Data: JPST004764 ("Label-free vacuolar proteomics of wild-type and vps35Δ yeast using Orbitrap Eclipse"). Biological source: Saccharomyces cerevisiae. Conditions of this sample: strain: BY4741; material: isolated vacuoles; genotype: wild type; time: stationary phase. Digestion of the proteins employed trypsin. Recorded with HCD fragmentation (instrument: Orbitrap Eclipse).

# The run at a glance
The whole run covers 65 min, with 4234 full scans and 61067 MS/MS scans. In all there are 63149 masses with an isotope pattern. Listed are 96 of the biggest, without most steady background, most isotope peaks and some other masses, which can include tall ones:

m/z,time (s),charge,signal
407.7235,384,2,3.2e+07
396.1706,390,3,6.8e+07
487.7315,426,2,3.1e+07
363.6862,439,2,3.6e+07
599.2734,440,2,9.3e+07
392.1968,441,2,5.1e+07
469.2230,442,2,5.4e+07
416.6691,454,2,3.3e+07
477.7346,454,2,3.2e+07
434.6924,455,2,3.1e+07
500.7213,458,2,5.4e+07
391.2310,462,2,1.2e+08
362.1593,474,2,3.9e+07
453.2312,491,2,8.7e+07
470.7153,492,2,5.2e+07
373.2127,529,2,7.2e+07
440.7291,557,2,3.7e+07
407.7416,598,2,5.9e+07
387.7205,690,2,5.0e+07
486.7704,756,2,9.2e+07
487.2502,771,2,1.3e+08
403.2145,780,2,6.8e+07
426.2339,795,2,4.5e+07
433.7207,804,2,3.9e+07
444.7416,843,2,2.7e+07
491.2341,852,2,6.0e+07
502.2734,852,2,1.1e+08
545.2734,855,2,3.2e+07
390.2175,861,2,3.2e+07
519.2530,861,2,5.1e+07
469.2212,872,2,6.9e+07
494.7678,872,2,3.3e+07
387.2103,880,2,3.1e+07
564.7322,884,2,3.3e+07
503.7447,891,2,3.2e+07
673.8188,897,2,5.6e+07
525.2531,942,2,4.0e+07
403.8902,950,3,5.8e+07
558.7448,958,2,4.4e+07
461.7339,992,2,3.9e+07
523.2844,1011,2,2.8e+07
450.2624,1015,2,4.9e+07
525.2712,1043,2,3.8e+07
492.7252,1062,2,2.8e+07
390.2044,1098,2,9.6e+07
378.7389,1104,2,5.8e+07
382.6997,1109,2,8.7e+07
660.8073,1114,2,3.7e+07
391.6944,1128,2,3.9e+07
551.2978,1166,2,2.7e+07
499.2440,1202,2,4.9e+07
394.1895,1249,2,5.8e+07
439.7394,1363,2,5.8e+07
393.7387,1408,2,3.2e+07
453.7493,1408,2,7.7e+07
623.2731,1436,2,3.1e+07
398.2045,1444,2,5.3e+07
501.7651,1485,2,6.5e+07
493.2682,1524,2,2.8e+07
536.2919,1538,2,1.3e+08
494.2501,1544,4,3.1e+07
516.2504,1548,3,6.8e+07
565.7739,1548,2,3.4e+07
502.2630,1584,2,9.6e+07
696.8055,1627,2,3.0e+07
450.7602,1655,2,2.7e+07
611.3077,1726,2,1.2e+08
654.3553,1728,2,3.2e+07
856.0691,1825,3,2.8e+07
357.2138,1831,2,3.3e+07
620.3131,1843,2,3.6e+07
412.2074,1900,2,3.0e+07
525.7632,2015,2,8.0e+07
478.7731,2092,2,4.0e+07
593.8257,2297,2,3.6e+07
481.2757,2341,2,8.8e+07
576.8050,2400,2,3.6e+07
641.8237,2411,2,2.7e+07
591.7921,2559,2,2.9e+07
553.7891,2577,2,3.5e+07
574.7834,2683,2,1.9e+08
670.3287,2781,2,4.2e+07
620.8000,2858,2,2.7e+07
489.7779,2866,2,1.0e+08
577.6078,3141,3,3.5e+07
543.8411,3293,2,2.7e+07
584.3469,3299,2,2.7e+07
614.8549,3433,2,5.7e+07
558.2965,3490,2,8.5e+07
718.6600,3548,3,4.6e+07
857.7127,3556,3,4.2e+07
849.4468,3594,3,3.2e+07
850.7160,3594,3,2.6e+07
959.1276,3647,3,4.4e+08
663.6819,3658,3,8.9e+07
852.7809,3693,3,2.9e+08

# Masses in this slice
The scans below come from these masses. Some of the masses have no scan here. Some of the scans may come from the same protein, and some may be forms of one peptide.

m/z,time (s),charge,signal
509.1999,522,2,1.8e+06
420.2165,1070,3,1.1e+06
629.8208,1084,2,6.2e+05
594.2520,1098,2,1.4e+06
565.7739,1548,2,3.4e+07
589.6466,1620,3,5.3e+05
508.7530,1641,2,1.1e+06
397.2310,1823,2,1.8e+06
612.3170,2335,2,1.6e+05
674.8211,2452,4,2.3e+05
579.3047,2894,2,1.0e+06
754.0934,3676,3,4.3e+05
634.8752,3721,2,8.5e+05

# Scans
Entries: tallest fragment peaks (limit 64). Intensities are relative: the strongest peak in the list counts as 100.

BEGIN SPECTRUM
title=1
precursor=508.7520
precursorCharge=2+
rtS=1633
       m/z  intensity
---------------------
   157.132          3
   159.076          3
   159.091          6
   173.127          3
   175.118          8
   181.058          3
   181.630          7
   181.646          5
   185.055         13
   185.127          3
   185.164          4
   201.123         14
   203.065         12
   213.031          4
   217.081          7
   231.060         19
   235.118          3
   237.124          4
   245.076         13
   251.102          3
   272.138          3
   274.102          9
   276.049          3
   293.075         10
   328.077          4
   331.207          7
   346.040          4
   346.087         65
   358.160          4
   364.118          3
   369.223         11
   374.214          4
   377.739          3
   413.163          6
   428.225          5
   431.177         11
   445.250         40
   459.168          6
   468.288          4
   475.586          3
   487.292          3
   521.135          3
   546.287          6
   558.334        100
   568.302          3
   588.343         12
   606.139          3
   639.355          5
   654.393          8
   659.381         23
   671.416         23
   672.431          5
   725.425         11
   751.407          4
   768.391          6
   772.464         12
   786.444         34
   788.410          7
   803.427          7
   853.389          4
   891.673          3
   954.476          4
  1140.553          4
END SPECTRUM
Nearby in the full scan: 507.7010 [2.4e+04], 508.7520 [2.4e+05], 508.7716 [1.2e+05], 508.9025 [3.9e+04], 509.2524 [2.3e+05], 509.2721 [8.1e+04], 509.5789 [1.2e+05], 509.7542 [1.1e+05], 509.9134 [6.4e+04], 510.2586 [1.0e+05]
Top hit: DDDIINGVR [firm]
From: Vacuolar protein 8 (VAC8, P39968)
Annotated peaks: 175.118 -> y(1), 203.065 -> a(2), 231.060 -> b(2), 328.077 -> b(3)-H2O, 331.207 -> y(3), 346.087 -> b(3), 428.225 -> y(4)-NH3, 431.177 -> a(4), 445.250 -> y(4), 459.168 -> b(4), 558.334 -> y(5), 654.393 -> y(6)-NH3, 671.416 -> y(6), 786.444 -> y(7)

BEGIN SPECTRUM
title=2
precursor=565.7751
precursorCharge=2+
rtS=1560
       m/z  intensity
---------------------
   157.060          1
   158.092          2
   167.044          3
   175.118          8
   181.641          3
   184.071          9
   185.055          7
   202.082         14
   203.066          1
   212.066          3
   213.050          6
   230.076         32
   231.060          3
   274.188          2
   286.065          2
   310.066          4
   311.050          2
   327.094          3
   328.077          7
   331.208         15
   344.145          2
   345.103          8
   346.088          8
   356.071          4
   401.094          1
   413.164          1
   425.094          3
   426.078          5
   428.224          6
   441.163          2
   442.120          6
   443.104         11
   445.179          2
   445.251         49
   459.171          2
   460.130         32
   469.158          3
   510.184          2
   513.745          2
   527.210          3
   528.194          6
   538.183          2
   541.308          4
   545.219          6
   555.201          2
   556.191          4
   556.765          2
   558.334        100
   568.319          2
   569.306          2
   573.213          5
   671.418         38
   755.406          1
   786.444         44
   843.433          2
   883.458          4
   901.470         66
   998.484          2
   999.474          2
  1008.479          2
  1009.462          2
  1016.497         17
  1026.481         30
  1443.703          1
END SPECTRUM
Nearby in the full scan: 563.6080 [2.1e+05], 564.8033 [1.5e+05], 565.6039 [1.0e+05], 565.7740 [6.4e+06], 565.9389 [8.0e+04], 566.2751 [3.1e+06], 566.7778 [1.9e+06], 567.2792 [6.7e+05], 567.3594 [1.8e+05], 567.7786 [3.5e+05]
Relative to scan 1, the neutral mass is about 114.05 Da heavier. Shared peaks include scan 1's y(1), y(3), y(4), y(5), y(6) and y(7). Shifted by that mass: scan 1's b(2) to 345.103 (b(3) here), b(3) to 460.130 (b(4) here), b(4) to 573.213 (b(5) here).
Top hit: NDDDIINGVR [firm]
From: Vacuolar protein 8 (VAC8, P39968)
Annotated peaks: 158.092 -> y(1)-NH3, 175.118 -> y(1), 202.082 -> a(2), 203.066 -> int(DD-CO), 212.066 -> b(2)-H2O, 213.050 -> b(2)-NH3, 230.076 -> b(2), 231.060 -> int(DD), 274.188 -> y(2), 327.094 -> b(3)-H2O, 328.077 -> b(3)-NH3, 331.208 -> y(3), 344.145 -> int(DDI), 345.103 -> b(3), 346.088 -> int(DDD), 428.224 -> y(4)-NH3, 442.120 -> b(4)-H2O, 443.104 -> b(4)-NH3, 445.251 -> y(4), 459.171 -> int(DDDI), 460.130 -> b(4), 541.308 -> y(5)-NH3, 545.219 -> a(5), 555.201 -> b(5)-H2O, 556.191 -> b(5)-NH3, 556.765 -> prec-H2O++, 558.334 -> y(5), 573.213 -> b(5), 671.418 -> y(6), 786.444 -> y(7), 883.458 -> y(8)-H2O, 901.470 -> y(8), 998.484 -> y(9)-H2O, 999.474 -> y(9)-NH3, 1016.497 -> y(9)

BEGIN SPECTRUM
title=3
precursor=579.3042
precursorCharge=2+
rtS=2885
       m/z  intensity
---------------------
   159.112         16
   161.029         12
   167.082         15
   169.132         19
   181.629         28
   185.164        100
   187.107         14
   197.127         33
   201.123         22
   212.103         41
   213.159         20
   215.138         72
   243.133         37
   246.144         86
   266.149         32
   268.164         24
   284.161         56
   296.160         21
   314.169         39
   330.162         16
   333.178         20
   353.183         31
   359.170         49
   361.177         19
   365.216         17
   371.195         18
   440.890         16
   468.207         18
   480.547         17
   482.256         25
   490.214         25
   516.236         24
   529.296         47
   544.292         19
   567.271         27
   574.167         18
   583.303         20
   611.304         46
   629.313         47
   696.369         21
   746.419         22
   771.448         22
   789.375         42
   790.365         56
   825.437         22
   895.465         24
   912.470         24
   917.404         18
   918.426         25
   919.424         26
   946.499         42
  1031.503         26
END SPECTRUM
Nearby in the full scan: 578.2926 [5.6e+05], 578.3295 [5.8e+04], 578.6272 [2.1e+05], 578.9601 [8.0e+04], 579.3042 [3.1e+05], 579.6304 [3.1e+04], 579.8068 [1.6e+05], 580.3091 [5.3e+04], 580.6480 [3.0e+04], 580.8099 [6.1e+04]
Top hit: ELALDSPVSVQ [firm]
From: Vacuolar protein 8 (VAC8, P39968)
Annotated peaks: 215.138 -> a(2), 243.133 -> b(2), 246.144 -> y(2), 266.149 -> int(SPV-H2O), 284.161 -> int(SPV), 296.160 -> b(3)-H2O, 314.169 -> b(3), 333.178 -> y(3), 371.195 -> int(SPVS), 529.296 -> y(5), 611.304 -> b(6)-H2O, 629.313 -> b(6), 825.437 -> b(8), 912.470 -> b(9)

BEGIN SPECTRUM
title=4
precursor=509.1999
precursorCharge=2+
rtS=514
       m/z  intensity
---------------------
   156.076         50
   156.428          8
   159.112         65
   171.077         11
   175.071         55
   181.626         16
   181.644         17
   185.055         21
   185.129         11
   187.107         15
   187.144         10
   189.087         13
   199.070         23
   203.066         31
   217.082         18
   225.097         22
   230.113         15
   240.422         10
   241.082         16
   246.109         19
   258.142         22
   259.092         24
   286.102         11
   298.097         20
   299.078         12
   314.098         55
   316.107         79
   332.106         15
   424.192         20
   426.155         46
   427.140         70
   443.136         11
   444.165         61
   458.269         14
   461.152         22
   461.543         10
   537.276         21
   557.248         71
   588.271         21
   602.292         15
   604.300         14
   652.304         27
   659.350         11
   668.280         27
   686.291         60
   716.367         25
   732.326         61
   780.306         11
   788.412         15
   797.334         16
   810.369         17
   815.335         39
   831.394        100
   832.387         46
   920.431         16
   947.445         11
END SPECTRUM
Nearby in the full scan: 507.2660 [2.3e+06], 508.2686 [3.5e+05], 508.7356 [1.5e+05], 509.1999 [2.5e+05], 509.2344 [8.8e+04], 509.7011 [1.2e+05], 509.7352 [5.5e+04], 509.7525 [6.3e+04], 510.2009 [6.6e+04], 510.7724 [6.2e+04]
Top hit: DSEEIQC[Carbamidomethyl]H [firm]
From: Vacuolar protein 8 (VAC8, P39968)
Annotated peaks: 156.076 -> y(1), 175.071 -> a(2), 185.055 -> b(2)-H2O, 189.087 -> int(SE-CO), 199.070 -> int(SE-H2O), 203.066 -> b(2), 217.082 -> int(SE), 241.082 -> int(EE-H2O), 259.092 -> int(EE), 298.097 -> y(2)-H2O, 314.098 -> b(3)-H2O, 316.107 -> y(2), 332.106 -> b(3), 426.155 -> y(3)-H2O, 427.140 -> y(3)-NH3, 443.136 -> b(4)-H2O, 444.165 -> y(3), 461.152 -> b(4), 557.248 -> y(4), 668.280 -> y(5)-H2O, 686.291 -> y(5), 815.335 -> y(6)

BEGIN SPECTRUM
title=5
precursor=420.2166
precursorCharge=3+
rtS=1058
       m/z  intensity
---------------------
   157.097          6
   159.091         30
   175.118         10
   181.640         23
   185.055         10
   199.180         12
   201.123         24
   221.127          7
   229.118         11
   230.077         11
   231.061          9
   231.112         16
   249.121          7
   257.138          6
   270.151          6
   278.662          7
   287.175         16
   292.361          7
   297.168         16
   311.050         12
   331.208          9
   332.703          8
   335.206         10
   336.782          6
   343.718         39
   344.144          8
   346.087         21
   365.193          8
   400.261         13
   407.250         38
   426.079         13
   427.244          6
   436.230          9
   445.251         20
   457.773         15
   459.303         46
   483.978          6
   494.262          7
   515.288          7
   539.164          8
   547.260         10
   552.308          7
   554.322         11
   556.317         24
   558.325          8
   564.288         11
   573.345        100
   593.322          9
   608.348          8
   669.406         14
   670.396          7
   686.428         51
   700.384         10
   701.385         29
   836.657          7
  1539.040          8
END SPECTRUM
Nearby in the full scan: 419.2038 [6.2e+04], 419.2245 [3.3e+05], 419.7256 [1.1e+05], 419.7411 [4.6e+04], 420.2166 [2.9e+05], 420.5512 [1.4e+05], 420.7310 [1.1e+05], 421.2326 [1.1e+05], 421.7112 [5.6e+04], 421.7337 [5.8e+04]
Compared with scan 2, the neutral mass is about 128.09 Da heavier. Recurring here: that scan's b(2). Moved by the same mass: that scan's y(3) to 459.303 (y(4) here), y(4) to 573.345 (y(5) here), y(5) to 686.428 (y(6) here).
Top hit: NDDDIINGVRK [firm]
From: Vacuolar protein 8 (VAC8, P39968)
Annotated peaks: 157.097 -> int(GV), 201.123 -> int(DI-CO), 229.118 -> int(DI), 230.077 -> b(2), 231.061 -> int(DD), 278.662 -> y(5)-NH3++, 287.175 -> y(5)++, 335.206 -> y(6)-NH3++, 343.718 -> y(6)++, 344.144 -> int(DDI), 346.087 -> int(DDD), 400.261 -> y(7)++, 427.244 -> int(NGVR), 457.773 -> y(8)++, 459.303 -> y(4), 515.288 -> y(9)++, 556.317 -> y(5)-NH3, 564.288 -> y(10)-NH3++, 573.345 -> y(5), 669.406 -> y(6)-NH3, 686.428 -> y(6)

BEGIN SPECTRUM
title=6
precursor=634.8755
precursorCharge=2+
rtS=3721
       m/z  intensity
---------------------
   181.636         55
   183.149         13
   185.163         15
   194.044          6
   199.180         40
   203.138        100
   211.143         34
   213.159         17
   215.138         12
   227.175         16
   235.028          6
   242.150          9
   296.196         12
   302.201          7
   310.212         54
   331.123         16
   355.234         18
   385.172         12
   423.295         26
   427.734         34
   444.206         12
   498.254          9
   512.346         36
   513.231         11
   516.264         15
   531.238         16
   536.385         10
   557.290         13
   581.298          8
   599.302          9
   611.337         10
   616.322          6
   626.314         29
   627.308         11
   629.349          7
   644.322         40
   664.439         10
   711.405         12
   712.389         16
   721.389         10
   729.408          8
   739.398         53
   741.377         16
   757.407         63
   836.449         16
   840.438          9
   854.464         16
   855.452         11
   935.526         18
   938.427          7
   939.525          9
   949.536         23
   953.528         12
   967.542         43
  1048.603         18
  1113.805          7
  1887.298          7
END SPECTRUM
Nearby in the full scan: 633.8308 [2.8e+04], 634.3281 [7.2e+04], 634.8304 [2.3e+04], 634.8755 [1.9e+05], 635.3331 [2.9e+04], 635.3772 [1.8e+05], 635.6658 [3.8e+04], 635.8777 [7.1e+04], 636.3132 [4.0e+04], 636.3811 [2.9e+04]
Top hit: LIQSDSIPLVLA [firm]
From: Vacuolar protein 8 (VAC8, P39968)
Annotated peaks: 183.149 -> int(IP-CO), 185.163 -> int(LV-CO), 199.180 -> a(2), 203.138 -> y(2), 211.143 -> int(IP), 213.159 -> int(LV), 227.175 -> b(2), 242.150 -> int(IQ), 310.212 -> int(PLV), 331.123 -> int(QSD), 355.234 -> b(3), 423.295 -> int(IPLV), 444.206 -> int(IQSD), 512.346 -> y(5), 557.290 -> b(5), 626.314 -> b(6)-H2O, 644.322 -> b(6), 729.408 -> a(7), 739.398 -> b(7)-H2O, 757.407 -> b(7), 836.449 -> b(8)-H2O, 854.464 -> b(8), 949.536 -> b(9)-H2O, 967.542 -> b(9), 1048.603 -> b(10)-H2O

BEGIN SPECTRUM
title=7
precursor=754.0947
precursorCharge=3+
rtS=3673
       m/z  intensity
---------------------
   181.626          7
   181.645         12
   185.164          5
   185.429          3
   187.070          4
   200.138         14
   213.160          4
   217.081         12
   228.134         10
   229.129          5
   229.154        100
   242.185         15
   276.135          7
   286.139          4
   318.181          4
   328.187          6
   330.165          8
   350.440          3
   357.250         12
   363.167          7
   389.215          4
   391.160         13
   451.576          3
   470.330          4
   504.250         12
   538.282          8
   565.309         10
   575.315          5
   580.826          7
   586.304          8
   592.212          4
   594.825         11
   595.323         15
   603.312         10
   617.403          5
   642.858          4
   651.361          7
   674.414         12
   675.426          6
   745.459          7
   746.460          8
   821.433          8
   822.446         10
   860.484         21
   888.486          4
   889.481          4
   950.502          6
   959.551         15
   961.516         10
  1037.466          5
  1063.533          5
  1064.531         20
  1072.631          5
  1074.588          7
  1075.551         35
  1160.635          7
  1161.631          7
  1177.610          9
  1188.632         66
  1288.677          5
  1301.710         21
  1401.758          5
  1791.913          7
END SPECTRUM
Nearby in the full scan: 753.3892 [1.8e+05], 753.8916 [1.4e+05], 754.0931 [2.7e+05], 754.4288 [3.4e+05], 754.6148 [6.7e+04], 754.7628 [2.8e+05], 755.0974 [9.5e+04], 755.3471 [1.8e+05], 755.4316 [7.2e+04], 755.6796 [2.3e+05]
Top hit: NISIHPLNEGLIVDAGFLKPL [firm]
From: Vacuolar protein 8 (VAC8, P39968)
Annotated peaks: 185.164 -> int(IV-CO), 187.070 -> int(EG), 200.138 -> a(2), 213.160 -> int(IV), 228.134 -> b(2), 229.154 -> y(2), 242.185 -> int(LK), 276.135 -> int(AGF), 286.139 -> int(VDA), 318.181 -> int(GFL), 328.187 -> int(IVD), 357.250 -> y(3), 389.215 -> int(AGFL), 391.160 -> int(DAGF), 470.330 -> y(4), 538.282 -> b(10)++, 565.309 -> b(5), 586.304 -> b(11)-NH3++, 594.825 -> b(11)++, 595.323 -> b(11)++ 13C, 617.403 -> y(5), 642.858 -> b(12)-NH3++, 651.361 -> b(12)++, 674.414 -> y(6), 745.459 -> y(7), 822.446 -> b(16)++, 860.484 -> y(8), 889.481 -> b(8), 959.551 -> y(9), 1072.631 -> y(10), 1075.551 -> b(10), 1160.635 -> a(11), 1161.631 -> a(11) 13C, 1188.632 -> b(11), 1301.710 -> b(12)

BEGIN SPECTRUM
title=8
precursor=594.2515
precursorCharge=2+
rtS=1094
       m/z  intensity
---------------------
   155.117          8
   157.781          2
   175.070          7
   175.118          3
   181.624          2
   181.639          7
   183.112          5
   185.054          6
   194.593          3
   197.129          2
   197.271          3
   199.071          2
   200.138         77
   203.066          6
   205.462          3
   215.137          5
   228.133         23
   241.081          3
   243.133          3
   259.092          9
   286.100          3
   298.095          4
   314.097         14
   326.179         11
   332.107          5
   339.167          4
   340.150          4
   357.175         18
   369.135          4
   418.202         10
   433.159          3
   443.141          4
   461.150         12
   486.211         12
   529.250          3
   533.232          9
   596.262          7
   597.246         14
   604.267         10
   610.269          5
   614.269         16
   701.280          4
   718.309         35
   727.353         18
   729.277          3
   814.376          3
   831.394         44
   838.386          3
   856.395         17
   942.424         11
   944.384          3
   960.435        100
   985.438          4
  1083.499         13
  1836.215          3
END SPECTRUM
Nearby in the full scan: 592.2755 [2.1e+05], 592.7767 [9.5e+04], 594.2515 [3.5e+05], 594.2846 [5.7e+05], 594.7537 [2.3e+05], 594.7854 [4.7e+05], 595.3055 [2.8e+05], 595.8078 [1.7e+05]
Against scan 4, this peptide measures about 170.10 Da heavier. The peaks in common include scan 4's b(2), b(3) and b(4). Moved by the same mass: that scan's y(1) to 326.179 (y(3) here), y(2) to 486.211 (y(4) here), y(3) to 614.269 (y(5) here), y(4) to 727.353 (y(6) here), y(5) to 856.395 (y(7) here).
Top hit: DSEEIQC[Carbamidomethyl]HAV [firm]
From: Vacuolar protein 8 (VAC8, P39968)
Annotated peaks: 175.070 -> a(2), 185.054 -> b(2)-H2O, 203.066 -> b(2), 314.097 -> b(3)-H2O, 326.179 -> y(3), 332.107 -> b(3), 369.135 -> int(C[Carbamidomethyl]HA), 443.141 -> b(4)-H2O, 461.150 -> b(4), 486.211 -> y(4), 597.246 -> y(5)-NH3, 614.269 -> y(5), 727.353 -> y(6), 838.386 -> y(7)-H2O, 856.395 -> y(7), 985.438 -> y(8)

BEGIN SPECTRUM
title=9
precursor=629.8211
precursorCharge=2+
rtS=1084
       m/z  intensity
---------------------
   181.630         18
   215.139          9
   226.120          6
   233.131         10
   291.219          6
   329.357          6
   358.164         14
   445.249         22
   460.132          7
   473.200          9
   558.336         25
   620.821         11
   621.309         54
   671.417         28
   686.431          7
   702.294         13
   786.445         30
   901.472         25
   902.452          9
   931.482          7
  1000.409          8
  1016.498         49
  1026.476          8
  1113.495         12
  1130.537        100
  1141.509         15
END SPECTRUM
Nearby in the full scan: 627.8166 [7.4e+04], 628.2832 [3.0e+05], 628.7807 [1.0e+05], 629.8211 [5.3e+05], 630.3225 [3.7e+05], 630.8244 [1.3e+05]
Compared with scan 2, this peptide measures about 128.09 Da heavier. Recurring here: that scan's y(4), y(5), y(6), y(7), y(8) and y(9). Shifted by that mass: scan 2's b(3) to 473.200 (b(4) here).
Top hit: KNDDDIINGVR [firm]
From: Vacuolar protein 8 (VAC8, P39968)
Annotated peaks: 226.120 -> b(2)-NH3, 445.249 -> y(4), 460.132 -> int(NDDD), 473.200 -> b(4), 558.336 -> y(5), 620.821 -> prec-H2O++, 621.309 -> prec-NH3++, 671.417 -> y(6), 786.445 -> y(7), 901.472 -> y(8), 1016.498 -> y(9), 1130.537 -> y(10)

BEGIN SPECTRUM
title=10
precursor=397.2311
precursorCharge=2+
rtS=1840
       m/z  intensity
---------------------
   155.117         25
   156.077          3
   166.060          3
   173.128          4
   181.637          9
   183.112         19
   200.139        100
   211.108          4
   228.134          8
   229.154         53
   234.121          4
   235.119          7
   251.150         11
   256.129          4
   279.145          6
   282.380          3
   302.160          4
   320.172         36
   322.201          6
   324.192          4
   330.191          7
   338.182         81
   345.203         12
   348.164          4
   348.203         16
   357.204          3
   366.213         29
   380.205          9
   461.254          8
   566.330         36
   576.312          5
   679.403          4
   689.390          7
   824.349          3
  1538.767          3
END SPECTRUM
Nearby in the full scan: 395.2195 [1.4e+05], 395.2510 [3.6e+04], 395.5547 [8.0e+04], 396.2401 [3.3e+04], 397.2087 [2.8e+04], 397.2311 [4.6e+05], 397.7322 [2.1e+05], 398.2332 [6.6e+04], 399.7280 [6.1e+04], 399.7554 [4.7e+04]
Top hit: NISIHPL [good]
From: Vacuolar protein 8 (VAC8, P39968)
Annotated peaks: 200.139 -> a(2), 211.108 -> b(2)-NH3, 228.134 -> b(2), 229.154 -> y(2), 235.119 -> int(HP), 251.150 -> int(IH), 320.172 -> int(SIH-H2O), 338.182 -> int(SIH), 348.203 -> y(3)-H2O, 366.213 -> y(3), 566.330 -> y(5)

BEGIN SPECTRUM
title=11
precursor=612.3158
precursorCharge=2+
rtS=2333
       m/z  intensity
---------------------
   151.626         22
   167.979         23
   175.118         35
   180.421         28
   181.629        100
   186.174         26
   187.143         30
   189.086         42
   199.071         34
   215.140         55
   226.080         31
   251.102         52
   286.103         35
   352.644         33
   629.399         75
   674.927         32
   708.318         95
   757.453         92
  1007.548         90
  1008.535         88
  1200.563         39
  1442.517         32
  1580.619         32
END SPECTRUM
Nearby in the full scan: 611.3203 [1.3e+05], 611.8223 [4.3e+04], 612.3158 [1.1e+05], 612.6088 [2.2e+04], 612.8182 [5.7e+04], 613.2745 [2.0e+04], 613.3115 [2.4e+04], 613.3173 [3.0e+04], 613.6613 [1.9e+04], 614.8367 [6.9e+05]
Top hit: DTSYQLEIVR [firm]
From: Vacuolar protein 8 (VAC8, P39968)
Annotated peaks: 175.118 -> y(1), 189.086 -> a(2), 199.071 -> b(2)-H2O, 251.102 -> int(SY), 286.103 -> b(3)-H2O, 629.399 -> y(5), 708.318 -> b(6), 757.453 -> y(6), 1007.548 -> y(8)

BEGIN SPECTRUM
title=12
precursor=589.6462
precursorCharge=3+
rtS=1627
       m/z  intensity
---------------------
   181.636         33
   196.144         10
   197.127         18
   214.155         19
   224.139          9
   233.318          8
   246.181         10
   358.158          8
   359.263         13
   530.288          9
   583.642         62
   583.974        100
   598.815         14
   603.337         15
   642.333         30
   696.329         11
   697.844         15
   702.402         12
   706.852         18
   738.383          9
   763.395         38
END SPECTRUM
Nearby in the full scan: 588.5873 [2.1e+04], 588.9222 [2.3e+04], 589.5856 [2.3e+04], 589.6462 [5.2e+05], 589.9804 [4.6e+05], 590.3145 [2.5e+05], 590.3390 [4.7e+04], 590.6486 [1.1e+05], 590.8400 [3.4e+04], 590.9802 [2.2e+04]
Top hit: QLLESHNDKVEDLVK [firm]
From: Vacuolar protein 8 (VAC8, P39968)
Annotated peaks: 214.155 -> a(2), 224.139 -> b(2)-H2O, 246.181 -> y(2), 358.158 -> int(EDL), 359.263 -> y(3), 530.288 -> y(9)++, 583.642 -> prec-H2O+++, 583.974 -> prec-NH3+++, 598.815 -> y(10)++, 603.337 -> y(5), 642.333 -> y(11)++, 696.329 -> b(12)-NH3++, 697.844 -> y(12)-H2O++, 702.402 -> y(6), 706.852 -> y(12)++, 763.395 -> y(13)++

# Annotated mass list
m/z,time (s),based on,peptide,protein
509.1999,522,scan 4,DSEEIQC[Carbamidomethyl]H,VAC8
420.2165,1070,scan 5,NDDDIINGVRK,VAC8
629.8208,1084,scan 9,KNDDDIINGVR,VAC8
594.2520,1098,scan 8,DSEEIQC[Carbamidomethyl]HAV,VAC8
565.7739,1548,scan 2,NDDDIINGVR,VAC8
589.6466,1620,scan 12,QLLESHNDKVEDLVK,VAC8
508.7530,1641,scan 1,DDDIINGVR,VAC8
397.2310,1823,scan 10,NISIHPL,VAC8
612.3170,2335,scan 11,DTSYQLEIVR,VAC8
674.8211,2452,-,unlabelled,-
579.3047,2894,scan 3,ELALDSPVSVQ,VAC8
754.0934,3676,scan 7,NISIHPLNEGLIVDAGFLKPL,VAC8
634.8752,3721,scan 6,LIQSDSIPLVLA,VAC8

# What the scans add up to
- Scans 1, 2, 3, 4, 5, 6, 7, 8, 9, 10, 11 and 12: 12 peptides of Vacuolar protein 8 (VAC8, P39968). These scans cover residues 281-290, 300-311, 318-338, 346-355, 383-393 and 490-515 of its 578 residues.